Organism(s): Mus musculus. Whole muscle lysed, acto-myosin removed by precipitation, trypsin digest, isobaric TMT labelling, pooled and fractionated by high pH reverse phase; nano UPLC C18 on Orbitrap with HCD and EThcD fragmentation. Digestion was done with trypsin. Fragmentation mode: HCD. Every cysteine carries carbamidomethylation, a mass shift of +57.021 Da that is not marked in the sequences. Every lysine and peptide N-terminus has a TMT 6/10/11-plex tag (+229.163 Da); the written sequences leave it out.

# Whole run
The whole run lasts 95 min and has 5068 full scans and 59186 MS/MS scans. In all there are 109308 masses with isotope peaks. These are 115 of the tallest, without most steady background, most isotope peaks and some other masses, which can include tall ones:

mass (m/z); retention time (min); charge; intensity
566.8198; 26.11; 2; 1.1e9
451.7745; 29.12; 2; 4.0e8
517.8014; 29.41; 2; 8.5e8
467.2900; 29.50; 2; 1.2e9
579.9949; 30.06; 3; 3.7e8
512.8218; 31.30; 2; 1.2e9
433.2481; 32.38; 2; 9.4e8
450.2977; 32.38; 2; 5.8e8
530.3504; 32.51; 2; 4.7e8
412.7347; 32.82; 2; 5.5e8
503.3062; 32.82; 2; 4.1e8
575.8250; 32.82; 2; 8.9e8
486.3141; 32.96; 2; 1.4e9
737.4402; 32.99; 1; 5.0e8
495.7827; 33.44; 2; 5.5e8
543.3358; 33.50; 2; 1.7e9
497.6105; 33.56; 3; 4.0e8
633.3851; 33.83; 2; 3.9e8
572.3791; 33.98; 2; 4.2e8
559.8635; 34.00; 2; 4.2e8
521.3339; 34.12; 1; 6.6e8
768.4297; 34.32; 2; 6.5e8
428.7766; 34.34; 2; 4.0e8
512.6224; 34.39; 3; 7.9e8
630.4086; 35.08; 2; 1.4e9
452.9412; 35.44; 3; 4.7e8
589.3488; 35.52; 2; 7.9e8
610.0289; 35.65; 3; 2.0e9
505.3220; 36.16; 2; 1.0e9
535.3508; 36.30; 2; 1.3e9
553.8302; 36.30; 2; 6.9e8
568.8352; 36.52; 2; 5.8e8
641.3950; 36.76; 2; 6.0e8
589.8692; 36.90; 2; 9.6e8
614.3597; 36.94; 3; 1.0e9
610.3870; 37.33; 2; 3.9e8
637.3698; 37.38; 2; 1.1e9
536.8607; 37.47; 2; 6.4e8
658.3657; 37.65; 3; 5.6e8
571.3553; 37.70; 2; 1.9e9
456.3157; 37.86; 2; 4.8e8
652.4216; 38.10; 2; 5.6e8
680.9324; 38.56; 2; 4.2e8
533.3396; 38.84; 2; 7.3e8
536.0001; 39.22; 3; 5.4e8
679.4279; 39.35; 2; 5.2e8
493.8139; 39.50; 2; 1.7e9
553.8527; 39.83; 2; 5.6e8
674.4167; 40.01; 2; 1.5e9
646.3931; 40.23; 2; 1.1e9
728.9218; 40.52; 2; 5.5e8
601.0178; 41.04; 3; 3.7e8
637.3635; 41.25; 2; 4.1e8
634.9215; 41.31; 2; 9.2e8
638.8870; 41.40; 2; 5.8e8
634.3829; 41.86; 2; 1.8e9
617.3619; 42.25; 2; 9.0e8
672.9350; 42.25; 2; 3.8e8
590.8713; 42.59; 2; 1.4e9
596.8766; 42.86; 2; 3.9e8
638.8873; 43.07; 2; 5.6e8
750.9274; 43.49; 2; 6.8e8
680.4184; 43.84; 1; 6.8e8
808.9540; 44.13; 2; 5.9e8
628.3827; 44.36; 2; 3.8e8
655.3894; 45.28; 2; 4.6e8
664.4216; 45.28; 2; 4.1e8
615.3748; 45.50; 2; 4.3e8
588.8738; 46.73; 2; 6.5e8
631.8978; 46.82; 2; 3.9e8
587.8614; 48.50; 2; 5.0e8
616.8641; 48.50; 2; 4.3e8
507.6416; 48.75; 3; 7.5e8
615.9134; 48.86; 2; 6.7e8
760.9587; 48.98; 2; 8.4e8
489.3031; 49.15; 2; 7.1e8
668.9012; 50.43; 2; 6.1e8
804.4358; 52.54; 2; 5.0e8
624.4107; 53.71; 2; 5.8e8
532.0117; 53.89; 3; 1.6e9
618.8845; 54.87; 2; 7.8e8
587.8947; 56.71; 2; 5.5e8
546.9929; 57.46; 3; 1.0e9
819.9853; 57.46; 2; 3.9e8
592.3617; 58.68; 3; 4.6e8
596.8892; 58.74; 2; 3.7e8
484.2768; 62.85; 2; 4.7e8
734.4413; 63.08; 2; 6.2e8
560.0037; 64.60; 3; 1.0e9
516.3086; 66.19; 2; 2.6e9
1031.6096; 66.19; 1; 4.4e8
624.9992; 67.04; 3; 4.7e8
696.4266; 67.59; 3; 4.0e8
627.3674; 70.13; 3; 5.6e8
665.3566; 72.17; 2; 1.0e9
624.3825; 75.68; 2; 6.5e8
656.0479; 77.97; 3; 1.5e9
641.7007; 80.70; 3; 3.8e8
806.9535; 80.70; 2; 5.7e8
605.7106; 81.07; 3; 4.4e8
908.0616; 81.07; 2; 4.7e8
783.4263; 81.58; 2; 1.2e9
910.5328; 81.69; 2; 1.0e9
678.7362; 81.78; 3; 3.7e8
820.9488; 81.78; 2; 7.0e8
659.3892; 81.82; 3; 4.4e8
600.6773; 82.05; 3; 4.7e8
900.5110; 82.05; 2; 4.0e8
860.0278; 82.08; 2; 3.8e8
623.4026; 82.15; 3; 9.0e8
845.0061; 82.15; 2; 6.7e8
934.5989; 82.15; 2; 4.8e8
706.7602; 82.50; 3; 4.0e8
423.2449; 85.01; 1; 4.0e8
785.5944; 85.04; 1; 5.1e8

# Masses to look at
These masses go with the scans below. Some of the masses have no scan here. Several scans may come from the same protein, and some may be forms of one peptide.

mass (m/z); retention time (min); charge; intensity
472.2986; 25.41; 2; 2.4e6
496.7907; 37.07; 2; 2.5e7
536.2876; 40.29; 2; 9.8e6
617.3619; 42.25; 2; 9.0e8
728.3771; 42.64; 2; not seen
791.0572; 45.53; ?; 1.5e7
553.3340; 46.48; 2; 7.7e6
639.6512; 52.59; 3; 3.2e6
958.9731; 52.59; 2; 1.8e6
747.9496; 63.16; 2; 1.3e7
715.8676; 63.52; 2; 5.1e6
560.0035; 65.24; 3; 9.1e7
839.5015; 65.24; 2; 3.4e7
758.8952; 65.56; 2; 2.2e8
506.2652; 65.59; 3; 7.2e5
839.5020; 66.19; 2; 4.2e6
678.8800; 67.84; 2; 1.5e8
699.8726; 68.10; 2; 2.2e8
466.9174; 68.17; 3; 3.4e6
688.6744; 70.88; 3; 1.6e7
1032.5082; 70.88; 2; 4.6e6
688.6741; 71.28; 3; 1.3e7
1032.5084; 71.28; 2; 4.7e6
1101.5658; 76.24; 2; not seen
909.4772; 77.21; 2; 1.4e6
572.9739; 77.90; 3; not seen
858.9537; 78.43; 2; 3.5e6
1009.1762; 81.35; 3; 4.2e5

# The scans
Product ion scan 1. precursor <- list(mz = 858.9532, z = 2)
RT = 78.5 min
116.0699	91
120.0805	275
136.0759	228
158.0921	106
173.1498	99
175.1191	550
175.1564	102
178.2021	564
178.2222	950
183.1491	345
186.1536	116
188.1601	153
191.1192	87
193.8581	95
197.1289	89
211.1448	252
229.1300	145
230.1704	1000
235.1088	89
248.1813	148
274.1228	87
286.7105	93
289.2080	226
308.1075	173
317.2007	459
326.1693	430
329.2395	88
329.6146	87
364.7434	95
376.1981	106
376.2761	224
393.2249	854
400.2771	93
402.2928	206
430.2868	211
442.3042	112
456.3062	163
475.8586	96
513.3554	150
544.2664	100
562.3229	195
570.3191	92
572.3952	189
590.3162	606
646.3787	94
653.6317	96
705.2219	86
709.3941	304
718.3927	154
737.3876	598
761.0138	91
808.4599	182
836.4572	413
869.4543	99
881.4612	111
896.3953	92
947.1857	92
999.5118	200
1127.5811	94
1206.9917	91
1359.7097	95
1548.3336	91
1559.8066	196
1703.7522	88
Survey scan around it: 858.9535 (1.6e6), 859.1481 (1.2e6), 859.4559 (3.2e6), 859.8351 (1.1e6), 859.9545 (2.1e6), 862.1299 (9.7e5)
Annotation:
| m/z | ion |
|---|---|
| 175.1191 | y1+ +R |
| 393.2249 | y3+ +FA |
| 718.3927 | y6+ +PLD |
| 881.4612 | y7+ +Y |
| 1127.5811 | y9+ +FV |
| 317.2007 | b1+ +S |
| 430.2868 | b2+ +L |
| 590.3162 | b3+ +C |
| 737.3876 | b4+ +F |
| 836.4572 | b5+ +V |
| 999.5118 | b6+ +Y |
| 158.0921 | y1-NH3+ |
| 229.1300 | y2-NH3+ |
| 376.1981 | y3-NH3+ |
| 289.2080 | a1+ |
| 402.2928 | a2+ |
| 562.3229 | a3+ |
| 709.3941 | a4+ |
| 808.4599 | a5+ |
| 183.1491 | internal PL-CO |
| 211.1448 | internal PL |
| 274.1228 | internal LC |
| 308.1075 | internal CF |
| 326.1693 | internal PLD |
| 120.0805 | F immonium |
| 136.0759 | Y immonium |
| 230.1704 | cleaved tag |
Best match: SLCFVYPLDFAR 0.99
Protein: ADP/ATP translocase 1 (Slc25a4, P48962) (or a close relative)

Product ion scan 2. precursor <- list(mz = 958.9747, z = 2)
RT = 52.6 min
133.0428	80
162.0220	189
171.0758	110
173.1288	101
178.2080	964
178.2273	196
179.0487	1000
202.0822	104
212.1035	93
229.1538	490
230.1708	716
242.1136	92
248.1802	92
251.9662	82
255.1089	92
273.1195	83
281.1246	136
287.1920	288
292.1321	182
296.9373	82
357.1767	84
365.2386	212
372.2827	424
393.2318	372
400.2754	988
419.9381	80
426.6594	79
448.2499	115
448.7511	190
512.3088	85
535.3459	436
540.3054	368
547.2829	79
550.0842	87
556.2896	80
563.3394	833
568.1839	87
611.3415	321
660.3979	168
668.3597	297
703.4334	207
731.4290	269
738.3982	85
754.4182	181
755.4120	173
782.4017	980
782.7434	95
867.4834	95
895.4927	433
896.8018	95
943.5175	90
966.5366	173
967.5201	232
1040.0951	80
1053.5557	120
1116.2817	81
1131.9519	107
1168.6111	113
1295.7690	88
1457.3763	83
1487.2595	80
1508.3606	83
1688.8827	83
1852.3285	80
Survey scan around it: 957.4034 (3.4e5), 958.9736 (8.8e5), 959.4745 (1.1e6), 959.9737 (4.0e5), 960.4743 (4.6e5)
Annotation:
| m/z | ion |
|---|---|
| 179.0487 | y1+ +C |
| 292.1321 | y2+ +L |
| 393.2318 | b1+ +Y |
| 540.3054 | b2+ +F |
| 611.3415 | b3+ +A |
| 668.3597 | b4+ +G |
| 782.4017 | b5+ +N |
| 895.4927 | b6+ +L |
| 966.5366 | b7+ +A |
| 1053.5557 | b8+ +S |
| 365.2386 | a1+ |
| 512.3088 | a2+ |
| 202.0822 | internal SGG |
| 273.1195 | internal ASGG |
| 133.0428 | C(cam) immonium |
| 230.1708 | cleaved tag |
Best match: YFAGNLASGGAAGATSLC 0.99
Protein: ADP/ATP translocase 1 (Slc25a4, P48962) (or a close relative)

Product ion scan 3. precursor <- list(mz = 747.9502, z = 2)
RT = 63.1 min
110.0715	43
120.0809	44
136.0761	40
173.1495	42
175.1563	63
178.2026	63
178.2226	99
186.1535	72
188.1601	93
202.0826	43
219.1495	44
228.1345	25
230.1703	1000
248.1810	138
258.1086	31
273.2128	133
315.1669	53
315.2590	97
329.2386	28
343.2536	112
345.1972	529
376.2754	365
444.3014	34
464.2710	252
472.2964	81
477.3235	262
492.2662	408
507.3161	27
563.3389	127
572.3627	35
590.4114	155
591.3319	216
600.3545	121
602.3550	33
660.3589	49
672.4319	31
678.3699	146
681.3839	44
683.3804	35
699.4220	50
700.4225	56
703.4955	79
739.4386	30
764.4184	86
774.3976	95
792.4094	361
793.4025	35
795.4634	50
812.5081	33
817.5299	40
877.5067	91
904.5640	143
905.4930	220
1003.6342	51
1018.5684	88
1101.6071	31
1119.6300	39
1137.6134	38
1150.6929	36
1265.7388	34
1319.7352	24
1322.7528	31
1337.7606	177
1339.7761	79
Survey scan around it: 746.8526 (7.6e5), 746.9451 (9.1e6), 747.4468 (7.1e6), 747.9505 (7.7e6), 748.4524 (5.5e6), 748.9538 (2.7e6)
Annotation:
| m/z | ion |
|---|---|
| 376.2754 | y1+ +K |
| 477.3235 | y2+ +T |
| 590.4114 | y3+ +L |
| 703.4955 | y4+ +L |
| 817.5299 | y5+ +N |
| 904.5640 | y6+ +S |
| 1003.6342 | y7+ +V |
| 1150.6929 | y8+ +F |
| 345.1972 | b1+ +D |
| 492.2662 | b2+ +F |
| 591.3319 | b3+ +V |
| 678.3699 | b4+ +S |
| 792.4094 | b5+ +N |
| 905.4930 | b6+ +L |
| 1018.5684 | b7+ +L |
| 1119.6300 | b8+ +T |
| 660.3589 | b4-H2O+ |
| 774.3976 | b5-H2O+ |
| 1101.6071 | b8-H2O+ |
| 464.2710 | a2+ |
| 563.3389 | a3+ |
| 764.4184 | a5+ |
| 739.4386 | prec-NH3++ |
| 202.0826 | internal SN |
| 228.1345 | internal NL |
| 315.1669 | internal SNL |
| 120.0809 | F immonium |
| 230.1703 | cleaved tag |
Best match: DFVSNLLTK 0.99
Protein: Myosin light chain kinase 2, skeletal/cardiac muscle (Mylk2, Q8VCR8)
Likely co-fragmented peptide: LEQVLSSMK/2 at m/z 746.94, with b2+ 472.2964, y2+ 507.3161, b3+ 600.3545, y4+ 681.3839, b4+ 699.4220, b5+ 812.5081

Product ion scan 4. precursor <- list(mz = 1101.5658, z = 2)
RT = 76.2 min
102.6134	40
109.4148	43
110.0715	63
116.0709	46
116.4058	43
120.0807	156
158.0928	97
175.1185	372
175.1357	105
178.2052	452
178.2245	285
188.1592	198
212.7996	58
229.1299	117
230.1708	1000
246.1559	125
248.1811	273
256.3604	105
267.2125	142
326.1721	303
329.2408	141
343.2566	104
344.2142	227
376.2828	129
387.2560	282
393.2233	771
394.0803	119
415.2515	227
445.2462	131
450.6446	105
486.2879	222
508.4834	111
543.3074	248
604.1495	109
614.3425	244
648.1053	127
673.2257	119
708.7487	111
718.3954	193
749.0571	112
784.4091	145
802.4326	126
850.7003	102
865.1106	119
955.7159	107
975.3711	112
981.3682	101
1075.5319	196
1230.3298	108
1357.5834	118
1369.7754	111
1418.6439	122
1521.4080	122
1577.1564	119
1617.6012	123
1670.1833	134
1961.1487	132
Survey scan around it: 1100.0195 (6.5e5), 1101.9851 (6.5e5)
Compared with scan 1, this peptide measures about 485.23 Da heavier. Recurring here: that scan's y1+, y3+ and y6+. Moved by the same mass: scan 1's b1+ to 802.4326 (b8+ here), b3+ to 1075.5319 (b10+ here).
Annotation:
| m/z | ion |
|---|---|
| 175.1185 | y1+ +R |
| 246.1559 | y2+ +A |
| 393.2233 | y3+ +F |
| 718.3954 | y6+ +PLD |
| 344.2142 | b2+ +GG |
| 415.2515 | b3+ +A |
| 486.2879 | b4+ +A |
| 543.3074 | b5+ +G |
| 614.3425 | b6+ +A |
| 802.4326 | b8+ +TS |
| 1075.5319 | b10+ +LC |
| 158.0928 | y1-NH3+ |
| 229.1299 | y2-NH3+ |
| 784.4091 | b8-H2O+ |
| 387.2560 | a3+ |
| 326.1721 | internal PLD |
| 120.0807 | F immonium |
| 230.1708 | cleaved tag |
Best match: GGAAGATSLCFVYPLDFAR 0.99
Protein: ADP/ATP translocase 1 (Slc25a4, P48962) (or a close relative)

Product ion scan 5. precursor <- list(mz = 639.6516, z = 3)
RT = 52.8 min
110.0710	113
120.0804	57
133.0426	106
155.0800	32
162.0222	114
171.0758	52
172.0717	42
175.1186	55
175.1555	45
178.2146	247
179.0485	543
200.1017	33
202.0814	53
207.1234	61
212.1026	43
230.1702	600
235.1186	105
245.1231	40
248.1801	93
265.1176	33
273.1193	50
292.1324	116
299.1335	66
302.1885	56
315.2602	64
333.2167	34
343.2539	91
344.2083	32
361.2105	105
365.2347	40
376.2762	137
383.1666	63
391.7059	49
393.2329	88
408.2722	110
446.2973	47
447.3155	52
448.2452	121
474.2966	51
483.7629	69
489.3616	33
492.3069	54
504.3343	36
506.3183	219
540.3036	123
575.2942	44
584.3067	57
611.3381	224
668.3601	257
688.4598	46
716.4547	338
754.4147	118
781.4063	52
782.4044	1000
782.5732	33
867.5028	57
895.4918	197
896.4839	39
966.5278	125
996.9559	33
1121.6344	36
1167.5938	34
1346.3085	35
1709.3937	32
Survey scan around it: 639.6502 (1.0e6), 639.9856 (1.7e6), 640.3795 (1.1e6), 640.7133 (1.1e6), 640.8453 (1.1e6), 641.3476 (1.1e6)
The same neutral mass as scan 2, in a different charge state and at about the same time. Recurring here: scan 2's b2+, b3+, b4+, b5+, b6+, b7+, y1+ and y2+.
Annotation:
| m/z | ion |
|---|---|
| 179.0485 | y1+ +C |
| 292.1324 | y2+ +L |
| 393.2329 | b1+ +Y |
| 540.3036 | b2+ +F |
| 611.3381 | b3+ +A |
| 668.3601 | b4+ +G |
| 782.4044 | b5+ +N |
| 895.4918 | b6+ +L |
| 966.5278 | b7+ +A |
| 1167.5938 | b10+ +SGG |
| 365.2347 | a1+ |
| 200.1017 | internal GAA |
| 202.0814 | internal SGG |
| 273.1193 | internal ASGG |
| 120.0804 | F immonium |
| 133.0426 | C(cam) immonium |
| 230.1702 | cleaved tag |
Best match: YFAGNLASGGAAGATSLC 0.99
Protein: ADP/ATP translocase 1 (Slc25a4, P48962) (or a close relative)

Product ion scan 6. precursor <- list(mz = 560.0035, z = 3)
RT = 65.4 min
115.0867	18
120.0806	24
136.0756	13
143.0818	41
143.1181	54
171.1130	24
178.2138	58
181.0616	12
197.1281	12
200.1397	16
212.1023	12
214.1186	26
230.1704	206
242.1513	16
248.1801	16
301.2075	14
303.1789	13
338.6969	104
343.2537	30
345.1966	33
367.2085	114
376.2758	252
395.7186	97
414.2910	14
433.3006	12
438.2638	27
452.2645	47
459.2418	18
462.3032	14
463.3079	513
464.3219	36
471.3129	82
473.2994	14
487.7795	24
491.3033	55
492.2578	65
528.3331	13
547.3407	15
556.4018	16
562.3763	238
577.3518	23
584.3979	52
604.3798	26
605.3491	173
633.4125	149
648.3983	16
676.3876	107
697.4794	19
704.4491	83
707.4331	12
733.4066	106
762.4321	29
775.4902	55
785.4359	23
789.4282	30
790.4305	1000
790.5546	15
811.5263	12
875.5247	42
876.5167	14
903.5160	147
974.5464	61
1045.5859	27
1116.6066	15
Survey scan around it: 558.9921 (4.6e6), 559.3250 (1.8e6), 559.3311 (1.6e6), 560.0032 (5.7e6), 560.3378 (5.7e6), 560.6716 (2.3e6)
Annotation:
| m/z | ion |
|---|---|
| 376.2758 | y1+ +K |
| 463.3079 | y2+ +S |
| 562.3763 | y3+ +V |
| 633.4125 | y4+ +A |
| 704.4491 | y5+ +A |
| 775.4902 | y6+ +A |
| 473.2994 | y8++ +GI |
| 345.1966 | b1+ +D |
| 605.3491 | b3+ +FL |
| 676.3876 | b4+ +A |
| 733.4066 | b5+ +G |
| 790.4305 | b6+ +G |
| 903.5160 | b7+ +I |
| 974.5464 | b8+ +A |
| 1045.5859 | b9+ +A |
| 577.3518 | a3+ |
| 762.4321 | a6+ |
| 115.0867 | internal AA-CO |
| 143.0818 | internal AA |
| 143.1181 | internal GI-CO |
| 171.1130 | internal GI |
| 214.1186 | internal AAA |
| 242.1513 | internal LAG |
| 120.0806 | F immonium |
| 230.1704 | cleaved tag |
Best match: DFLAGGIAAAVSK 0.99
Protein: ADP/ATP translocase 1 (Slc25a4, P48962)

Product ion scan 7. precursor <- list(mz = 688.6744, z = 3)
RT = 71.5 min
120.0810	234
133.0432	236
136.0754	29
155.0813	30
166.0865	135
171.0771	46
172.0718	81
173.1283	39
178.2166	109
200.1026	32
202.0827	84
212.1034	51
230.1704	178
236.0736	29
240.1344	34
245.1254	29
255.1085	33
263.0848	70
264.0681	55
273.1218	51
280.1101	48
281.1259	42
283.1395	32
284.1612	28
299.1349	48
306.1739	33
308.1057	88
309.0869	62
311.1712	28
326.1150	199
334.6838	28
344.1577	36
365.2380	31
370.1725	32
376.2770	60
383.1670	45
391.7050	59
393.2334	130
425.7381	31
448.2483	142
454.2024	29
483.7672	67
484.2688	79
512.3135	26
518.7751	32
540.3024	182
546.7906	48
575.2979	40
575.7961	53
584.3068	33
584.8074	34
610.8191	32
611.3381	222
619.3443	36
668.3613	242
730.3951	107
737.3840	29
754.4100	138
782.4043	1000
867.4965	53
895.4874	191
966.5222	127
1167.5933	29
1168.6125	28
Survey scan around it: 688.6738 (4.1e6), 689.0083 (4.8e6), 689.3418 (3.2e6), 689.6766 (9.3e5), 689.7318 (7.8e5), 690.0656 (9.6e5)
Relative to scan 2, the neutral mass is about 147.07 Da heavier. The peaks in common include that scan's b1+, b2+, b3+, b4+, b5+, b6+ and b7+. Shifted by that mass: that scan's y1+ to 326.1150 (y2+ here).
Annotation:
| m/z | ion |
|---|---|
| 166.0865 | y1+ +F |
| 326.1150 | y2+ +C |
| 393.2334 | b1+ +Y |
| 540.3024 | b2+ +F |
| 611.3381 | b3+ +A |
| 668.3613 | b4+ +G |
| 782.4043 | b5+ +N |
| 895.4874 | b6+ +L |
| 966.5222 | b7+ +A |
| 1167.5933 | b10+ +SGG |
| 308.1057 | y2-H2O+ |
| 365.2380 | a1+ |
| 754.4100 | a5+ |
| 867.4965 | a6+ |
| 172.0718 | internal GN |
| 200.1026 | internal GAA |
| 202.0827 | internal SGG |
| 273.1218 | internal ASGG |
| 120.0810 | F immonium |
| 133.0432 | C(cam) immonium |
| 136.0754 | Y immonium |
| 230.1704 | cleaved tag |
Best match: YFAGNLASGGAAGATSLCF 0.99
Protein: ADP/ATP translocase 1 (Slc25a4, P48962) (or a close relative)

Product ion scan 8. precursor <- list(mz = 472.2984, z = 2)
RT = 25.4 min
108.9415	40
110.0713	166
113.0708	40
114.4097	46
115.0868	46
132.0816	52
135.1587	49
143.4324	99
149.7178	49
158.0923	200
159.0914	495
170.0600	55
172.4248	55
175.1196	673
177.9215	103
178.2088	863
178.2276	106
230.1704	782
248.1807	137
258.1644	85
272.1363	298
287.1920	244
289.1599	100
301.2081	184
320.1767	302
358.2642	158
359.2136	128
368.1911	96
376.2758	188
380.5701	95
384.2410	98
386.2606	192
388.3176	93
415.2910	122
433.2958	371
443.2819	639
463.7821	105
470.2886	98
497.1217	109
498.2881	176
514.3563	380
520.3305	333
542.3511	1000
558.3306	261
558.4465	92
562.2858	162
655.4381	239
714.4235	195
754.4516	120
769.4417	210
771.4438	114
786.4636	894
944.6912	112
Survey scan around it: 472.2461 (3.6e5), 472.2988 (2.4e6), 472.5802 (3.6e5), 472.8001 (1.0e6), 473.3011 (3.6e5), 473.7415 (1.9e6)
Annotation:
| m/z | ion |
|---|---|
| 175.1196 | y1+ +R |
| 289.1599 | y2+ +N |
| 558.3306 | y5+ +GVL |
| 287.1920 | b1+ +G |
| 386.2606 | b2+ +V |
| 443.2819 | b3+ +G |
| 542.3511 | b4+ +V |
| 655.4381 | b5+ +L |
| 158.0923 | y1-NH3+ |
| 272.1363 | y2-NH3+ |
| 358.2642 | a2+ |
| 415.2910 | a3+ |
| 514.3563 | a4+ |
| 463.7821 | prec-NH3++ |
| 230.1704 | cleaved tag |
Best match: GVGVLNR 0.99
Protein: Heat shock 70 kDa protein 12B (Hspa12b, Q9CZJ2) (or a close relative)

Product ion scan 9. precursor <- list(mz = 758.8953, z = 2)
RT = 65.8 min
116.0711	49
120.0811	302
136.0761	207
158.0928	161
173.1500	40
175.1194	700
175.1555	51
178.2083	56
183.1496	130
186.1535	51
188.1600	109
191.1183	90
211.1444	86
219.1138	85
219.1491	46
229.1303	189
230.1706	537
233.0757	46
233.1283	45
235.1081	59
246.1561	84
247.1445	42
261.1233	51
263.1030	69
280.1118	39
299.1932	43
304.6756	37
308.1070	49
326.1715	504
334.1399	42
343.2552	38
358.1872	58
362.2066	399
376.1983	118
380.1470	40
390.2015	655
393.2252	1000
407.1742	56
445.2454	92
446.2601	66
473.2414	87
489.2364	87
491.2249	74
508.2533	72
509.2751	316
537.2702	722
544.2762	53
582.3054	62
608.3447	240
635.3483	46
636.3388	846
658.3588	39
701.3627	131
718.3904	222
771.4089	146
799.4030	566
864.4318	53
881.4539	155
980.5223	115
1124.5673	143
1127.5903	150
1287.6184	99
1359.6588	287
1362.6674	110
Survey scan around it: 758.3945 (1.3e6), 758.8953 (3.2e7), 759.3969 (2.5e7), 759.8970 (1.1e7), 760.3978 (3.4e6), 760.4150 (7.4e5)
Compared with scan 1, the neutral mass is about 200.12 Da lighter. Shared peaks include scan 1's y1+, y3+, y6+, y7+ and y9+. Shifted by that mass: scan 1's b3+ to 390.2015 (b1+ here), b4+ to 537.2702 (b2+ here), b5+ to 636.3388 (b3+ here), b6+ to 799.4030 (b4+ here).
Annotation:
| m/z | ion |
|---|---|
| 175.1194 | y1+ +R |
| 246.1561 | y2+ +A |
| 393.2252 | y3+ +F |
| 508.2533 | y4+ +D |
| 718.3904 | y6+ +PL |
| 881.4539 | y7+ +Y |
| 980.5223 | y8+ +V |
| 1127.5903 | y9+ +F |
| 390.2015 | b1+ +C |
| 537.2702 | b2+ +F |
| 636.3388 | b3+ +V |
| 799.4030 | b4+ +Y |
| 1124.5673 | b7+ +PLD |
| 158.0928 | y1-NH3+ |
| 229.1303 | y2-NH3+ |
| 376.1983 | y3-NH3+ |
| 491.2249 | y4-NH3+ |
| 701.3627 | y6-NH3+ |
| 864.4318 | y7-NH3+ |
| 362.2066 | a1+ |
| 509.2751 | a2+ |
| 608.3447 | a3+ |
| 771.4089 | a4+ |
| 183.1496 | internal PL-CO |
| 191.1183 | internal FA-CO |
| 211.1444 | internal PL |
| 219.1138 | internal FA |
| 219.1491 | internal FV-CO |
| 233.1283 | internal YP-CO |
| 235.1081 | internal DF-CO |
| 247.1445 | internal FV |
| 261.1233 | internal YP |
| 263.1030 | internal DF |
| 326.1715 | internal PLD |
| 334.1399 | internal DFA |
| 473.2414 | internal PLDF |
| 489.2364 | internal YPLD |
| 544.2762 | internal PLDFA |
| 120.0811 | F immonium |
| 136.0761 | Y immonium |
| 230.1706 | cleaved tag |
Best match: CFVYPLDFAR 0.99
Protein: ADP/ATP translocase 1 (Slc25a4, P48962) (or a close relative)

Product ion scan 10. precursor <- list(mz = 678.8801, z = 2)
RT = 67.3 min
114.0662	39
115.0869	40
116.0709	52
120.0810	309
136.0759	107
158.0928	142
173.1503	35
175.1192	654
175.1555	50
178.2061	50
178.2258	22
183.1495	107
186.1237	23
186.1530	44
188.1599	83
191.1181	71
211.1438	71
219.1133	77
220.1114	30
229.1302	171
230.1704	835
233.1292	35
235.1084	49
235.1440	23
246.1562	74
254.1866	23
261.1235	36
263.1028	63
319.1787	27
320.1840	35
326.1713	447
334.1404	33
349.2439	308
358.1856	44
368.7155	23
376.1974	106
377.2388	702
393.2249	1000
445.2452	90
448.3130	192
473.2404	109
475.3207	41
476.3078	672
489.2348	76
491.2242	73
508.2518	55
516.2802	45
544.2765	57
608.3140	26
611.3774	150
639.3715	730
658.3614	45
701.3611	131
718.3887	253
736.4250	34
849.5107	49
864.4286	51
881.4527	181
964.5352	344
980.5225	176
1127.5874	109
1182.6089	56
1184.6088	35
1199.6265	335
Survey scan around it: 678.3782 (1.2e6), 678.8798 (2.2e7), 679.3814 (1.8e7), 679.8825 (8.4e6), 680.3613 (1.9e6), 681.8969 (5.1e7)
Compared with scan 9, the neutral mass is about 160.03 Da lighter. Shared peaks include that scan's y1+, y2+, y3+, y4+, y6+, y7+ and y8+. Moved by the same mass: that scan's b2+ to 377.2388 (b1+ here), b3+ to 476.3078 (b2+ here), b4+ to 639.3715 (b3+ here), b7+ to 964.5352 (b6+ here).
Annotation:
| m/z | ion |
|---|---|
| 175.1192 | y1+ +R |
| 246.1562 | y2+ +A |
| 393.2249 | y3+ +F |
| 508.2518 | y4+ +D |
| 718.3887 | y6+ +PL |
| 881.4527 | y7+ +Y |
| 980.5225 | y8+ +V |
| 377.2388 | b1+ +F |
| 476.3078 | b2+ +V |
| 639.3715 | b3+ +Y |
| 736.4250 | b4+ +P |
| 849.5107 | b5+ +L |
| 964.5352 | b6+ +D |
| 158.0928 | y1-NH3+ |
| 229.1302 | y2-NH3+ |
| 376.1974 | y3-NH3+ |
| 491.2242 | y4-NH3+ |
| 701.3611 | y6-NH3+ |
| 864.4286 | y7-NH3+ |
| 349.2439 | a1+ |
| 448.3130 | a2+ |
| 611.3774 | a3+ |
| 183.1495 | internal PL-CO |
| 191.1181 | internal FA-CO |
| 211.1438 | internal PL |
| 219.1133 | internal FA |
| 233.1292 | internal YP-CO |
| 235.1084 | internal DF-CO |
| 261.1235 | internal YP |
| 263.1028 | internal DF |
| 326.1713 | internal PLD |
| 334.1404 | internal DFA |
| 473.2404 | internal PLDF |
| 489.2348 | internal YPLD |
| 544.2765 | internal PLDFA |
| 120.0810 | F immonium |
| 136.0759 | Y immonium |
| 230.1704 | cleaved tag |
Best match: FVYPLDFAR 0.99
Protein: ADP/ATP translocase 1 (Slc25a4, P48962) (or a close relative)

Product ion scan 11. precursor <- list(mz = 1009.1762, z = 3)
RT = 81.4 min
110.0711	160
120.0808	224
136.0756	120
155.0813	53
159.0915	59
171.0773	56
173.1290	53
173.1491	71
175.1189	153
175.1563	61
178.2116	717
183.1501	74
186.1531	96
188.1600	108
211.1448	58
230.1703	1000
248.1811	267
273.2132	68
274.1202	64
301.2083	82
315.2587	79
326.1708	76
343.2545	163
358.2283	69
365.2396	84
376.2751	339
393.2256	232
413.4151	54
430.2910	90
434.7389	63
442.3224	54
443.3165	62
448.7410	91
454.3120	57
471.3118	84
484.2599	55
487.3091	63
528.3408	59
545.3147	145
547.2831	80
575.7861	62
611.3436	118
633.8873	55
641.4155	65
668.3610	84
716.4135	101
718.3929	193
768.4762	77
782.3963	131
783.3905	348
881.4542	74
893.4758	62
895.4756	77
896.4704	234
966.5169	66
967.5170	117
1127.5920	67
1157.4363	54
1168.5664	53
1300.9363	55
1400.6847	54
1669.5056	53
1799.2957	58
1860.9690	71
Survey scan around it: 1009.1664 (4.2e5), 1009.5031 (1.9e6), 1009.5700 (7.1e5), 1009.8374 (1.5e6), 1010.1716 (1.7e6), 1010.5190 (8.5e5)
Relative to scan 4, the neutral mass is about 823.39 Da heavier. Shared peaks include scan 4's y1+, y3+ and y6+.
Annotation:
| m/z | ion |
|---|---|
| 175.1189 | y1+ +R |
| 393.2256 | y3+ +FA |
| 718.3929 | y6+ +PLD |
| 881.4542 | y7+ +Y |
| 1127.5920 | y9+ +FV |
| 1400.6847 | y11+ +LC |
| 611.3436 | b3+ +YFA |
| 668.3610 | b4+ +G |
| 782.3963 | b5+ +N |
| 895.4756 | b6+ +L |
| 966.5169 | b7+ +A |
| 365.2396 | a1+ |
| 326.1708 | internal PLD |
| 120.0808 | F immonium |
| 136.0756 | Y immonium |
| 230.1703 | cleaved tag |
Best match: YFAGNLASGGAAGATSLCFVYPLDFAR 0.90
Protein: ADP/ATP translocase 1 (Slc25a4, P48962) (or a close relative)

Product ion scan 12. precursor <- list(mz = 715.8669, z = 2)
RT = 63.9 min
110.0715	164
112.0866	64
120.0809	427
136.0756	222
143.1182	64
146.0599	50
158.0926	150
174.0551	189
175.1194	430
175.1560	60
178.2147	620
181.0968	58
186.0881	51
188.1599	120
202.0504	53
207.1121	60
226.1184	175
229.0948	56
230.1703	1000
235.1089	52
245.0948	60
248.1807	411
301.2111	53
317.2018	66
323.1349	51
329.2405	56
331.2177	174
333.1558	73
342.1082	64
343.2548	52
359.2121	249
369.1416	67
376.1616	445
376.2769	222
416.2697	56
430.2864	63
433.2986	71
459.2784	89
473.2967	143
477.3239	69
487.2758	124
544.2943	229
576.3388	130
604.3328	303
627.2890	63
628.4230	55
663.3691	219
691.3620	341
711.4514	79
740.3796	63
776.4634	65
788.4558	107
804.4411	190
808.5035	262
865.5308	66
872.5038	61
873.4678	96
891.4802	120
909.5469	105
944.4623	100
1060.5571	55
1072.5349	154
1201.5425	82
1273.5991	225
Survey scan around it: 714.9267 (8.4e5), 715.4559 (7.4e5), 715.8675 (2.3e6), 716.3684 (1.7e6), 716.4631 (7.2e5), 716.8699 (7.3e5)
Annotation:
| m/z | ion |
|---|---|
| 175.1194 | y1+ +R |
| 627.2890 | y4+ +SFW(+31.99) |
| 740.3796 | y5+ +L |
| 944.4623 | y7+ +GF |
| 1072.5349 | y8+ +Q |
| 359.2121 | b1+ +E |
| 487.2758 | b2+ +Q |
| 544.2943 | b3+ +G |
| 691.3620 | b4+ +F |
| 804.4411 | b5+ +L |
| 891.4802 | b6+ +S |
| 158.0926 | y1-NH3+ |
| 376.1616 | y2-NH3+ |
| 873.4678 | b6-H2O+ |
| 331.2177 | a1+ |
| 459.2784 | a2+ |
| 663.3691 | a4+ |
| 333.1558 | internal QGF |
| 112.0866 | R-NH3 immonium |
| 120.0809 | F immonium |
| 230.1703 | cleaved tag |
Best match: EQGFLSFW(+31.99)R 0.90
Protein: ADP/ATP translocase 1 (Slc25a4, P48962)

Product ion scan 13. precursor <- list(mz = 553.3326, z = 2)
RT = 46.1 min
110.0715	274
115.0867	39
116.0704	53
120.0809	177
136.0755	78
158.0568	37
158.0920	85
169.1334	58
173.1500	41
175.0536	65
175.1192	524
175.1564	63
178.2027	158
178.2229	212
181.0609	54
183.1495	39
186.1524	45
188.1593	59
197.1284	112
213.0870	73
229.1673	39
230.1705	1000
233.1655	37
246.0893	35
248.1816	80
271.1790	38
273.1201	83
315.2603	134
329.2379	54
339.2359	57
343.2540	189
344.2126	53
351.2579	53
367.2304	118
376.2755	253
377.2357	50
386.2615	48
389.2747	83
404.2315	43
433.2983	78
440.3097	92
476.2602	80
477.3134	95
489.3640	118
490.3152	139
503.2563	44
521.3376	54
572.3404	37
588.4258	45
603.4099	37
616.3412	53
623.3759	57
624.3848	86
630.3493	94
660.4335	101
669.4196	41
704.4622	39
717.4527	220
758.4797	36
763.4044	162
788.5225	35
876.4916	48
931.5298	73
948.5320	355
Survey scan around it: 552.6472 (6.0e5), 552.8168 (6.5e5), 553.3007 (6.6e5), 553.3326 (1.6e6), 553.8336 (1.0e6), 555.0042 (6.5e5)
Annotation:
| m/z | ion |
|---|---|
| 175.1192 | y1+ +R |
| 503.2563 | y5+ |
| 616.3412 | y6+ +L |
| 763.4044 | y7+ +F |
| 343.2540 | b1+ +I |
| 490.3152 | b2+ +F |
| 603.4099 | b3+ +L |
| 660.4335 | b4+ +G |
| 717.4527 | b5+ +G |
| 931.5298 | b7+ +VD |
| 158.0920 | y1-NH3+ |
| 273.1201 | y2-NH3+ |
| 315.2603 | a1+ |
| 120.0809 | F immonium |
| 230.1705 | cleaved tag |
Best match: IFLGGVDR 0.99
Protein: ADP/ATP translocase 1 (Slc25a4, P48962)

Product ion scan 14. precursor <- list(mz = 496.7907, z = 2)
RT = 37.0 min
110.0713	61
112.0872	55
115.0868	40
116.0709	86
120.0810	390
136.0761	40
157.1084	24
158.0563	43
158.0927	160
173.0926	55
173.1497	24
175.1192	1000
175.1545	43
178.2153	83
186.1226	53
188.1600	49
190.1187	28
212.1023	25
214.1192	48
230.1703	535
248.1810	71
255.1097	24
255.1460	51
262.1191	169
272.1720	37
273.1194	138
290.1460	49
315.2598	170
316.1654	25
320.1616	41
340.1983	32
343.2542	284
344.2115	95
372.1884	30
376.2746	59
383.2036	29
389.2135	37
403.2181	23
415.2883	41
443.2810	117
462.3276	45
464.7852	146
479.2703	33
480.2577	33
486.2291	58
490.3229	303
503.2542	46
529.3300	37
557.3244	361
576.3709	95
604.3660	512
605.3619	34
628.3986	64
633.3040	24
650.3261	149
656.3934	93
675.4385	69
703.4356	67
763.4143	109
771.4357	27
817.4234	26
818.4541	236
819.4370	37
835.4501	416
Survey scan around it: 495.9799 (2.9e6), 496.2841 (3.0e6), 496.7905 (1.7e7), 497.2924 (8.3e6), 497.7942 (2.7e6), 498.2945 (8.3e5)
Annotation:
| m/z | ion |
|---|---|
| 175.1192 | y1+ +R |
| 290.1460 | y2+ +D |
| 389.2135 | y3+ +V |
| 503.2542 | y5+ +GG |
| 650.3261 | y6+ +F |
| 343.2542 | b1+ +L |
| 490.3229 | b2+ +F |
| 604.3660 | b4+ +GG |
| 703.4356 | b5+ +V |
| 818.4541 | b6+ +D |
| 157.1084 | y1-H2O+ |
| 158.0927 | y1-NH3+ |
| 273.1194 | y2-NH3+ |
| 372.1884 | y3-NH3+ |
| 486.2291 | y5-NH3+ |
| 633.3040 | y6-NH3+ |
| 529.3300 | b3-H2O+ |
| 315.2598 | a1+ |
| 462.3276 | a2+ |
| 576.3709 | a4+ |
| 675.4385 | a5+ |
| 214.1192 | internal GGV |
| 262.1191 | internal FGG |
| 112.0872 | R-NH3 immonium |
| 120.0810 | F immonium |
| 230.1703 | cleaved tag |
Best match: LFGGVDR 0.60 / FLGGVDR 0.10 / another sequence or form 0.30
Two adjacent residues could be the other way round.

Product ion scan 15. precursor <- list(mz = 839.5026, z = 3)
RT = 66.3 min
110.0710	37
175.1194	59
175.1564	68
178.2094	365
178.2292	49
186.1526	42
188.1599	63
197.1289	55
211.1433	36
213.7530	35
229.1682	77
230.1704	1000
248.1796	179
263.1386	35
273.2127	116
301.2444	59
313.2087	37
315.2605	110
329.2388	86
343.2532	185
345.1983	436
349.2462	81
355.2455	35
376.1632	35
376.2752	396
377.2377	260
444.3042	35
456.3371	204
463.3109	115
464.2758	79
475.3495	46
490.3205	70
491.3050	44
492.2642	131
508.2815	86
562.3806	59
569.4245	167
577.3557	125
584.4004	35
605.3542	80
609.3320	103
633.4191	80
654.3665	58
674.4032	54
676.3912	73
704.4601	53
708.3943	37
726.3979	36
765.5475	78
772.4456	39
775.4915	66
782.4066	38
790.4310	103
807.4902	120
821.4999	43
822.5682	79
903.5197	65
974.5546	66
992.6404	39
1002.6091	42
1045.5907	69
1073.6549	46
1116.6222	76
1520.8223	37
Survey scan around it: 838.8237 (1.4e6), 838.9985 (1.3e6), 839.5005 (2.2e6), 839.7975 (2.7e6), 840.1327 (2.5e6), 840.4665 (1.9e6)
Annotation:
| m/z | ion |
|---|---|
| 175.1194 | y1+ +R |
| 345.1983 | b1+ +D |
| 492.2642 | b2+ +F |
| 605.3542 | b3+ +L |
| 676.3912 | b4+ +A |
| 790.4310 | b6+ +GG |
| 903.5197 | b7+ +I |
| 974.5546 | b8+ +A |
| 1045.5907 | b9+ +A |
| 1116.6222 | b10+ +A |
| 821.4999 | b13-H2O++ |
| 464.2758 | a2+ |
| 577.3557 | a3+ |
| 230.1704 | cleaved tag |
Best match: DFLAGGIAAAVSKTAVAPIER selected as M+1 0.90
Protein: ADP/ATP translocase 1 (Slc25a4, P48962)

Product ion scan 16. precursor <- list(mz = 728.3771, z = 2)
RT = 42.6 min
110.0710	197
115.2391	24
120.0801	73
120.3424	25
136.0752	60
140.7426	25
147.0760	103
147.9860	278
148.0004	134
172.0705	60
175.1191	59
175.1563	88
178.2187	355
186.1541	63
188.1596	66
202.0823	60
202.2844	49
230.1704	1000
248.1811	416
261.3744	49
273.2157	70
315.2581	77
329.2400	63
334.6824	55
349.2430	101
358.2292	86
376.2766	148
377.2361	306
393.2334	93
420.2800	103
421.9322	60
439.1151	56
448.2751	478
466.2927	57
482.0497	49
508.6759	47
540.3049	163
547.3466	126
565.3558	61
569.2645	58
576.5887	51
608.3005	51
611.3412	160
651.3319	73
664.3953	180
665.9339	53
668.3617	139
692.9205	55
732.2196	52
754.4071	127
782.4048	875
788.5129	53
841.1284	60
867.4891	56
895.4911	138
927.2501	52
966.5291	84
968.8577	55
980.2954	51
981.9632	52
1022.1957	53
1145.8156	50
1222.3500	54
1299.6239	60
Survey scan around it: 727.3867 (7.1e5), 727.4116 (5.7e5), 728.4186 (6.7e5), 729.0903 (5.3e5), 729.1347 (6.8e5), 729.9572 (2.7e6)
Against scan 5, the neutral mass is about 461.19 Da lighter. Shared peaks include that scan's b1+, b2+, b3+, b4+, b5+, b6+ and b7+.
Annotation:
| m/z | ion |
|---|---|
| 147.0760 | y2+ +GA |
| 393.2334 | b1+ +Y |
| 540.3049 | b2+ +F |
| 611.3412 | b3+ +A |
| 668.3617 | b4+ +G |
| 782.4048 | b5+ +N |
| 895.4911 | b6+ +L |
| 966.5291 | b7+ +A |
| 754.4071 | a5+ |
| 867.4891 | a6+ |
| 202.0823 | internal SGG |
| 120.0801 | F immonium |
| 136.0752 | Y immonium |
| 230.1704 | cleaved tag |
Best match: YFAGNLASGGAAGA 0.99
Protein: ADP/ATP translocase 1 (Slc25a4, P48962) (or a close relative)

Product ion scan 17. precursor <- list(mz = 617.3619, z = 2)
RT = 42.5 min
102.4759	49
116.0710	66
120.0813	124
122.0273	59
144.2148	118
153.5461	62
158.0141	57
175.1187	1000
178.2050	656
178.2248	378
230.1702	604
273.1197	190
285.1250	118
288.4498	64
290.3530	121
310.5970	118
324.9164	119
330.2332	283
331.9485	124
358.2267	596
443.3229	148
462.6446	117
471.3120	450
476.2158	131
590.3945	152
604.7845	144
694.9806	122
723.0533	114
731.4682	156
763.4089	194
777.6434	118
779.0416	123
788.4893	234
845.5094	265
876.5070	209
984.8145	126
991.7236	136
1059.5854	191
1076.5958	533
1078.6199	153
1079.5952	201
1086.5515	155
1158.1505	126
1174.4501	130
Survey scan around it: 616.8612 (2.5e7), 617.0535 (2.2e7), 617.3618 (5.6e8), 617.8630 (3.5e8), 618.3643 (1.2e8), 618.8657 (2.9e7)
Against scan 13, the neutral mass is about 128.06 Da heavier. The peaks in common include that scan's y1+ and y7+. Moved by the same mass: that scan's b1+ to 471.3120 (b2+ here), b3+ to 731.4682 (b4+ here), b4+ to 788.4893 (b5+ here), b5+ to 845.5094 (b6+ here), b7+ to 1059.5854 (b8+ here).
Annotation:
| m/z | ion |
|---|---|
| 175.1187 | y1+ +R |
| 763.4089 | y7+ |
| 876.5070 | y8+ +I |
| 358.2267 | b1+ +Q |
| 471.3120 | b2+ +I |
| 731.4682 | b4+ +FL |
| 788.4893 | b5+ +G |
| 845.5094 | b6+ +G |
| 1059.5854 | b8+ +VD |
| 273.1197 | y2-NH3+ |
| 330.2332 | a1+ |
| 443.3229 | a2+ |
| 590.3945 | a3+ |
| 120.0813 | F immonium |
| 230.1702 | cleaved tag |
Best match: QIFLGGVDR 0.99
Protein: ADP/ATP translocase 1 (Slc25a4, P48962)

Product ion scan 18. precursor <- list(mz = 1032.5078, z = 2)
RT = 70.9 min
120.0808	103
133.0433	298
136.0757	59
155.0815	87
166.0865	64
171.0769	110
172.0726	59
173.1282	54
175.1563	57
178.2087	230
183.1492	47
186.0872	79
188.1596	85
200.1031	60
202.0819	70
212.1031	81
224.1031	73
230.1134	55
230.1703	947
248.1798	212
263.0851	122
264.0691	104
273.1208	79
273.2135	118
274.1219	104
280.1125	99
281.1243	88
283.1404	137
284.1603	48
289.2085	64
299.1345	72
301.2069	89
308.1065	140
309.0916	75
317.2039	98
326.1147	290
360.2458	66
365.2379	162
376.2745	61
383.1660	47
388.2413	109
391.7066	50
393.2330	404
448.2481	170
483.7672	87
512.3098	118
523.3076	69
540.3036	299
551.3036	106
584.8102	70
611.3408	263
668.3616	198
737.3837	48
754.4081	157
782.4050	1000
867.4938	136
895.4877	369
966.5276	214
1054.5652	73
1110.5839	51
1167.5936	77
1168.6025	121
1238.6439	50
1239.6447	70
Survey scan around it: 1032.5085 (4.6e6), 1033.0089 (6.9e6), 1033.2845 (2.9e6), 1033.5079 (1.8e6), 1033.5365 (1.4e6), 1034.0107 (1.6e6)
Same neutral mass as scan 7, in a different charge state. Shared peaks include scan 7's b3+, b4+, b5+, b6+, b7+, b10+, y1+ and y2+.
Annotation:
| m/z | ion |
|---|---|
| 166.0865 | y1+ +F |
| 326.1147 | y2+ +C |
| 393.2330 | b1+ +Y |
| 540.3036 | b2+ +F |
| 611.3408 | b3+ +A |
| 668.3616 | b4+ +G |
| 782.4050 | b5+ +N |
| 895.4877 | b6+ +L |
| 966.5276 | b7+ +A |
| 1110.5839 | b9+ +SG |
| 1167.5936 | b10+ +G |
| 1238.6439 | b11+ +A |
| 308.1065 | y2-H2O+ |
| 365.2379 | a1+ |
| 512.3098 | a2+ |
| 754.4081 | a5+ |
| 867.4938 | a6+ |
| 172.0726 | internal GN |
| 186.0872 | internal GGA |
| 200.1031 | internal GAA |
| 202.0819 | internal SGG |
| 212.1031 | internal GAT-H2O |
| 230.1134 | internal GAT |
| 273.1208 | internal ASGG |
| 274.1219 | internal LC |
| 120.0808 | F immonium |
| 133.0433 | C(cam) immonium |
| 136.0757 | Y immonium |
| 230.1703 | cleaved tag |
| 1239.6447 | b11+ M+1 |
Best match: YFAGNLASGGAAGATSLCF 0.99
Protein: ADP/ATP translocase 1 (Slc25a4, P48962) (or a close relative)

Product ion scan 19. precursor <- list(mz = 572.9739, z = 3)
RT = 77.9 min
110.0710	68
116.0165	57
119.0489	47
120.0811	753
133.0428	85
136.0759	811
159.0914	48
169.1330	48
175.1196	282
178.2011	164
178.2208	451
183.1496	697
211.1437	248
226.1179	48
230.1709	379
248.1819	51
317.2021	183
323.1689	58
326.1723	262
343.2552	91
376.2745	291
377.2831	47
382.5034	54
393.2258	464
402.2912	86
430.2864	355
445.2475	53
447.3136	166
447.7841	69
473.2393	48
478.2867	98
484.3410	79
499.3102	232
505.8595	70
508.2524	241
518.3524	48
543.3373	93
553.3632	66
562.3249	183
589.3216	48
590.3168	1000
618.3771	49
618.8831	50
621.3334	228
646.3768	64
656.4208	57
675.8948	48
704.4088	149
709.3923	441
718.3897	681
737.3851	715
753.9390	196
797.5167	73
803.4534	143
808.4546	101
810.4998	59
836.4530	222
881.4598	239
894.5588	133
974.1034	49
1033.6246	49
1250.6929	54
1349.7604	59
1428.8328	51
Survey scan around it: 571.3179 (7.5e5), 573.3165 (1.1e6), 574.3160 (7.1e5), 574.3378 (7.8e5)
The same neutral mass as scan 1, at another charge. Recurring here: that scan's b2+, b3+, b4+, b5+, y1+, y3+, y6+ and y7+.
Annotation:
| m/z | ion |
|---|---|
| 175.1196 | y1+ +R |
| 393.2258 | y3+ +FA |
| 508.2524 | y4+ +D |
| 621.3334 | y5+ +L |
| 718.3897 | y6+ +P |
| 881.4598 | y7+ +Y |
| 317.2021 | b1+ +S |
| 430.2864 | b2+ +L |
| 590.3168 | b3+ +C |
| 737.3851 | b4+ +F |
| 836.4530 | b5+ +V |
| 402.2912 | a2+ |
| 562.3249 | a3+ |
| 709.3923 | a4+ |
| 808.4546 | a5+ |
| 183.1496 | internal PL-CO |
| 211.1437 | internal PL |
| 326.1723 | internal PLD |
| 473.2393 | internal PLDF |
| 120.0811 | F immonium |
| 133.0428 | C(cam) immonium |
| 136.0759 | Y immonium |
| 230.1709 | cleaved tag |
Best match: SLCFVYPLDFAR 0.99
Protein: ADP/ATP translocase 1 (Slc25a4, P48962) (or a close relative)

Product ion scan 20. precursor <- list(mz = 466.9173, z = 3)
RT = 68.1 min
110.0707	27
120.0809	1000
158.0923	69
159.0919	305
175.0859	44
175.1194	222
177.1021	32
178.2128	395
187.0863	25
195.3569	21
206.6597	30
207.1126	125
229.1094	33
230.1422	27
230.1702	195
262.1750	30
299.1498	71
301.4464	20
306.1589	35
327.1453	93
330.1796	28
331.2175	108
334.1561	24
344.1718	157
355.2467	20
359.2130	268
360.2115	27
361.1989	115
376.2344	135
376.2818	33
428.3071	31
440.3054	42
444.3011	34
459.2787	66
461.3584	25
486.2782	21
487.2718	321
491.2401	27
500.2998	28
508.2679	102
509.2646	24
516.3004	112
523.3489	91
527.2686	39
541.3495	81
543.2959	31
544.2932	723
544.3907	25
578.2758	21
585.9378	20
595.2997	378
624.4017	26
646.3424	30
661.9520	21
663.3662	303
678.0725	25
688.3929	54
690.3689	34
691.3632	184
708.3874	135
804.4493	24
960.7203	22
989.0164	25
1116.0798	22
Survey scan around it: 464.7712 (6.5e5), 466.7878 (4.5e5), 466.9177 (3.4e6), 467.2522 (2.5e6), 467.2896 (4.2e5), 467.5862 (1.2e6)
Compared with scan 12, this peptide measures about 31.99 Da lighter. The peaks in common include that scan's b1+, b2+, b3+, b4+, b5+ and y1+. Moved by the same mass: that scan's y4+ to 595.2997, y5+ to 708.3874.
Annotation:
| m/z | ion |
|---|---|
| 175.1194 | y1+ +R |
| 361.1989 | y2+ +W |
| 508.2679 | y3+ +F |
| 595.2997 | y4+ +S |
| 708.3874 | y5+ +L |
| 359.2130 | b1+ +E |
| 487.2718 | b2+ +Q |
| 544.2932 | b3+ +G |
| 691.3632 | b4+ +F |
| 804.4493 | b5+ +L |
| 158.0923 | y1-NH3+ |
| 344.1718 | y2-NH3+ |
| 491.2401 | y3-NH3+ |
| 578.2758 | y4-NH3+ |
| 690.3689 | y5-H2O+ |
| 527.2686 | b3-NH3+ |
| 331.2175 | a1+ |
| 459.2787 | a2+ |
| 516.3004 | a3+ |
| 663.3662 | a4+ |
| 306.1589 | internal FW-CO |
| 334.1561 | internal FW |
| 120.0809 | F immonium |
| 159.0919 | W immonium |
| 230.1702 | cleaved tag |
Best match: EQGFLSFWR 0.99
Protein: ADP/ATP translocase 1 (Slc25a4, P48962)

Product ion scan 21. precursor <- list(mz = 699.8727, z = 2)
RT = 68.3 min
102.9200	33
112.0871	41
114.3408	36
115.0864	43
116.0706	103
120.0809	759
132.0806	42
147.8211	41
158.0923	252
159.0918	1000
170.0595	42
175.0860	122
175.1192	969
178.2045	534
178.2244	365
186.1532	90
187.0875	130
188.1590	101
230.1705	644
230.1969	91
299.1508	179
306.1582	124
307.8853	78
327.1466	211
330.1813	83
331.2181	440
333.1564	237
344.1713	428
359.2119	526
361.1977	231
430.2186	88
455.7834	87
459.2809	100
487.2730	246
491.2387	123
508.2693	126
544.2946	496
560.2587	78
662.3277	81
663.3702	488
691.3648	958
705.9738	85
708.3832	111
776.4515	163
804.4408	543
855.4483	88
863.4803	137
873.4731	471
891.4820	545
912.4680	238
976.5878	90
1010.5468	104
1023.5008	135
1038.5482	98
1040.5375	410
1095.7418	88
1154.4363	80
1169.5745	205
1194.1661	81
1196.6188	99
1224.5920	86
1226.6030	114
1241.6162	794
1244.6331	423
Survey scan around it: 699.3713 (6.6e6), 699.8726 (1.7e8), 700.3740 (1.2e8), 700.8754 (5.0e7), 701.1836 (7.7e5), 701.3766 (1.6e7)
The same neutral mass as scan 20, at another charge and at about the same time. Recurring here: that scan's b2+, b3+, b4+, b5+, y1+, y2+, y3+ and y5+.
Annotation:
| m/z | ion |
|---|---|
| 175.1192 | y1+ +R |
| 361.1977 | y2+ +W |
| 508.2693 | y3+ +F |
| 708.3832 | y5+ +LS |
| 855.4483 | y6+ +F |
| 912.4680 | y7+ +G |
| 1040.5375 | y8+ +Q |
| 359.2119 | b1+ +E |
| 487.2730 | b2+ +Q |
| 544.2946 | b3+ +G |
| 691.3648 | b4+ +F |
| 804.4408 | b5+ +L |
| 891.4820 | b6+ +S |
| 1038.5482 | b7+ +F |
| 158.0923 | y1-NH3+ |
| 344.1713 | y2-NH3+ |
| 491.2387 | y3-NH3+ |
| 1023.5008 | y8-NH3+ |
| 873.4731 | b6-H2O+ |
| 331.2181 | a1+ |
| 459.2809 | a2+ |
| 663.3702 | a4+ |
| 776.4515 | a5+ |
| 863.4803 | a6+ |
| 1010.5468 | a7+ |
| 333.1564 | internal QGF |
| 112.0871 | R-NH3 immonium |
| 120.0809 | F immonium |
| 159.0918 | W immonium |
| 230.1705 | cleaved tag |
Best match: EQGFLSFWR 0.99
Protein: ADP/ATP translocase 1 (Slc25a4, P48962)

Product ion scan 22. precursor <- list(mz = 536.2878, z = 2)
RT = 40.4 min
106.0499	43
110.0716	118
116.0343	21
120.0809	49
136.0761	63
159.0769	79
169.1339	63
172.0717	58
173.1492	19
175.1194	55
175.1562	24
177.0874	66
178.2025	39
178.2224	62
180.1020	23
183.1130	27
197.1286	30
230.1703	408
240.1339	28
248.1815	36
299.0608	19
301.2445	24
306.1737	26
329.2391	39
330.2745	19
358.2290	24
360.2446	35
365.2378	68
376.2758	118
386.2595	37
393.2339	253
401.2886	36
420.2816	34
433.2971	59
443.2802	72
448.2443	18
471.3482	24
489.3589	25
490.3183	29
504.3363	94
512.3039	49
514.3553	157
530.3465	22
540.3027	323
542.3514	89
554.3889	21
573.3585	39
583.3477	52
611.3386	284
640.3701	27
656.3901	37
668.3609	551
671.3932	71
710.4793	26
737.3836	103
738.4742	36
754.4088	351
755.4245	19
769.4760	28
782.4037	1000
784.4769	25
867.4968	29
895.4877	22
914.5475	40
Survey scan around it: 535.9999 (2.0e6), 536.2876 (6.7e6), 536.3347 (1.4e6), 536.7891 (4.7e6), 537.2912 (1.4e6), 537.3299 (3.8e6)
Relative to scan 16, this peptide measures about 384.18 Da lighter. Shared peaks include scan 16's b1+, b2+, b3+, b4+, b5+ and b6+.
Annotation:
| m/z | ion |
|---|---|
| 106.0499 | y1+ +S |
| 177.0874 | y2+ +A |
| 393.2339 | b1+ +Y |
| 540.3027 | b2+ +F |
| 611.3386 | b3+ +A |
| 668.3609 | b4+ +G |
| 782.4037 | b5+ +N |
| 895.4877 | b6+ +L |
| 159.0769 | y2-H2O+ |
| 365.2378 | a1+ |
| 512.3039 | a2+ |
| 583.3477 | a3+ |
| 640.3701 | a4+ |
| 754.4088 | a5+ |
| 867.4968 | a6+ |
| 172.0717 | internal GN |
| 120.0809 | F immonium |
| 136.0761 | Y immonium |
| 230.1703 | cleaved tag |
Best match: YFAGNLAS 0.99
Protein: ADP/ATP translocase 1 (Slc25a4, P48962) (or a close relative)

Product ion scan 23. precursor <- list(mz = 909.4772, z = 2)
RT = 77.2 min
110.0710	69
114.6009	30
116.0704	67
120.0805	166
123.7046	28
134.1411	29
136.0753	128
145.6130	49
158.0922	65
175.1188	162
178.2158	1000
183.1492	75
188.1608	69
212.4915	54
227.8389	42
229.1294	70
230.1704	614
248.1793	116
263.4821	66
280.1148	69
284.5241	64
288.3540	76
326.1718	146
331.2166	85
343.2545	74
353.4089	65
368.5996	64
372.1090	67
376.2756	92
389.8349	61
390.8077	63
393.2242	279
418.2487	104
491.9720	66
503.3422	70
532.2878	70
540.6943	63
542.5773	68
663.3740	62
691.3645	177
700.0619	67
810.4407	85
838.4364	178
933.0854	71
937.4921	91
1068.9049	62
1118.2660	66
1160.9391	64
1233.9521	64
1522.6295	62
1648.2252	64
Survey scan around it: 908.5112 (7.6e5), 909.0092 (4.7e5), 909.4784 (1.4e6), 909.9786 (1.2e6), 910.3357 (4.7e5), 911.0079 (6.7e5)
Against scan 19, this peptide measures about 101.04 Da heavier. Shared peaks include that scan's y1+ and y3+. Shifted by that mass: scan 19's b1+ to 418.2487 (b2+ here), b3+ to 691.3645 (b4+ here), b4+ to 838.4364 (b5+ here), b5+ to 937.4921 (b6+ here).
Annotation:
| m/z | ion |
|---|---|
| 175.1188 | y1+ +R |
| 393.2242 | y3+ +FA |
| 331.2166 | b1+ +T |
| 418.2487 | b2+ +S |
| 691.3645 | b4+ +LC |
| 838.4364 | b5+ +F |
| 937.4921 | b6+ +V |
| 158.0922 | y1-NH3+ |
| 229.1294 | y2-NH3+ |
| 503.3422 | a3+ |
| 663.3740 | a4+ |
| 810.4407 | a5+ |
| 326.1718 | internal PLD |
| 120.0805 | F immonium |
| 136.0753 | Y immonium |
| 230.1704 | cleaved tag |
Best match: TSLCFVYPLDFAR 0.99
Protein: ADP/ATP translocase 1 (Slc25a4, P48962) (or a close relative)

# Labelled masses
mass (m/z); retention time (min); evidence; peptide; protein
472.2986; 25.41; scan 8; GVGVLNR; Hspa12b (or a close relative)
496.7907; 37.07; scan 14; LFGGVDR (uncertain); -
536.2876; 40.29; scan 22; YFAGNLAS; Slc25a4 (or a close relative)
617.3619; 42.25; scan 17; QIFLGGVDR; Slc25a4
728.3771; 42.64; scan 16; YFAGNLASGGAAGA; Slc25a4 (or a close relative)
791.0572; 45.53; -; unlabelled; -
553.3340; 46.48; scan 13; IFLGGVDR; Slc25a4
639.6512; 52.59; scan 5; YFAGNLASGGAAGATSLC; Slc25a4 (or a close relative)
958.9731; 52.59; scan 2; YFAGNLASGGAAGATSLC; Slc25a4 (or a close relative)
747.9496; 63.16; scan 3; DFVSNLLTK; Mylk2
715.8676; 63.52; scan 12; EQGFLSFW(+31.99)R; Slc25a4
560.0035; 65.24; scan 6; DFLAGGIAAAVSK; Slc25a4
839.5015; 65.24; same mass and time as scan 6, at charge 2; DFLAGGIAAAVSK; Slc25a4
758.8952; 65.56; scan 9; CFVYPLDFAR; Slc25a4 (or a close relative)
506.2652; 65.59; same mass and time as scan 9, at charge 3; CFVYPLDFAR; Slc25a4 (or a close relative)
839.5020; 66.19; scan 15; DFLAGGIAAAVSKTAVAPIER selected as M+1; Slc25a4
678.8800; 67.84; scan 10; FVYPLDFAR; Slc25a4 (or a close relative)
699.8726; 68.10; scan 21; EQGFLSFWR; Slc25a4
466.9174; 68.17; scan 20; EQGFLSFWR; Slc25a4
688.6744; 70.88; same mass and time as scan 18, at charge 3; YFAGNLASGGAAGATSLCF; Slc25a4 (or a close relative)
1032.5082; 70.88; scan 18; YFAGNLASGGAAGATSLCF; Slc25a4 (or a close relative)
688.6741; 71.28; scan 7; YFAGNLASGGAAGATSLCF; Slc25a4 (or a close relative)
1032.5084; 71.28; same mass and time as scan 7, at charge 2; YFAGNLASGGAAGATSLCF; Slc25a4 (or a close relative)
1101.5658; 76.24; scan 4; GGAAGATSLCFVYPLDFAR; Slc25a4 (or a close relative)
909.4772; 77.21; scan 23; TSLCFVYPLDFAR; Slc25a4 (or a close relative)
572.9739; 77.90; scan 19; SLCFVYPLDFAR; Slc25a4 (or a close relative)
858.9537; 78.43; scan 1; SLCFVYPLDFAR; Slc25a4 (or a close relative)
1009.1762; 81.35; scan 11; YFAGNLASGGAAGATSLCFVYPLDFAR; Slc25a4 (or a close relative)

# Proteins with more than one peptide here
- Scans 1, 2, 4, 5, 6, 7, 9, 10, 11, 12, 13, 15, 16, 17, 18, 19, 20, 21, 22 and 23: 15 peptides of ADP/ATP translocase 1 (Slc25a4, P48962). These scans cover residues 11-31, 64-72, 97-105 and 112-138 of its 298 residues. 10 of the peptides could also come from a close relative.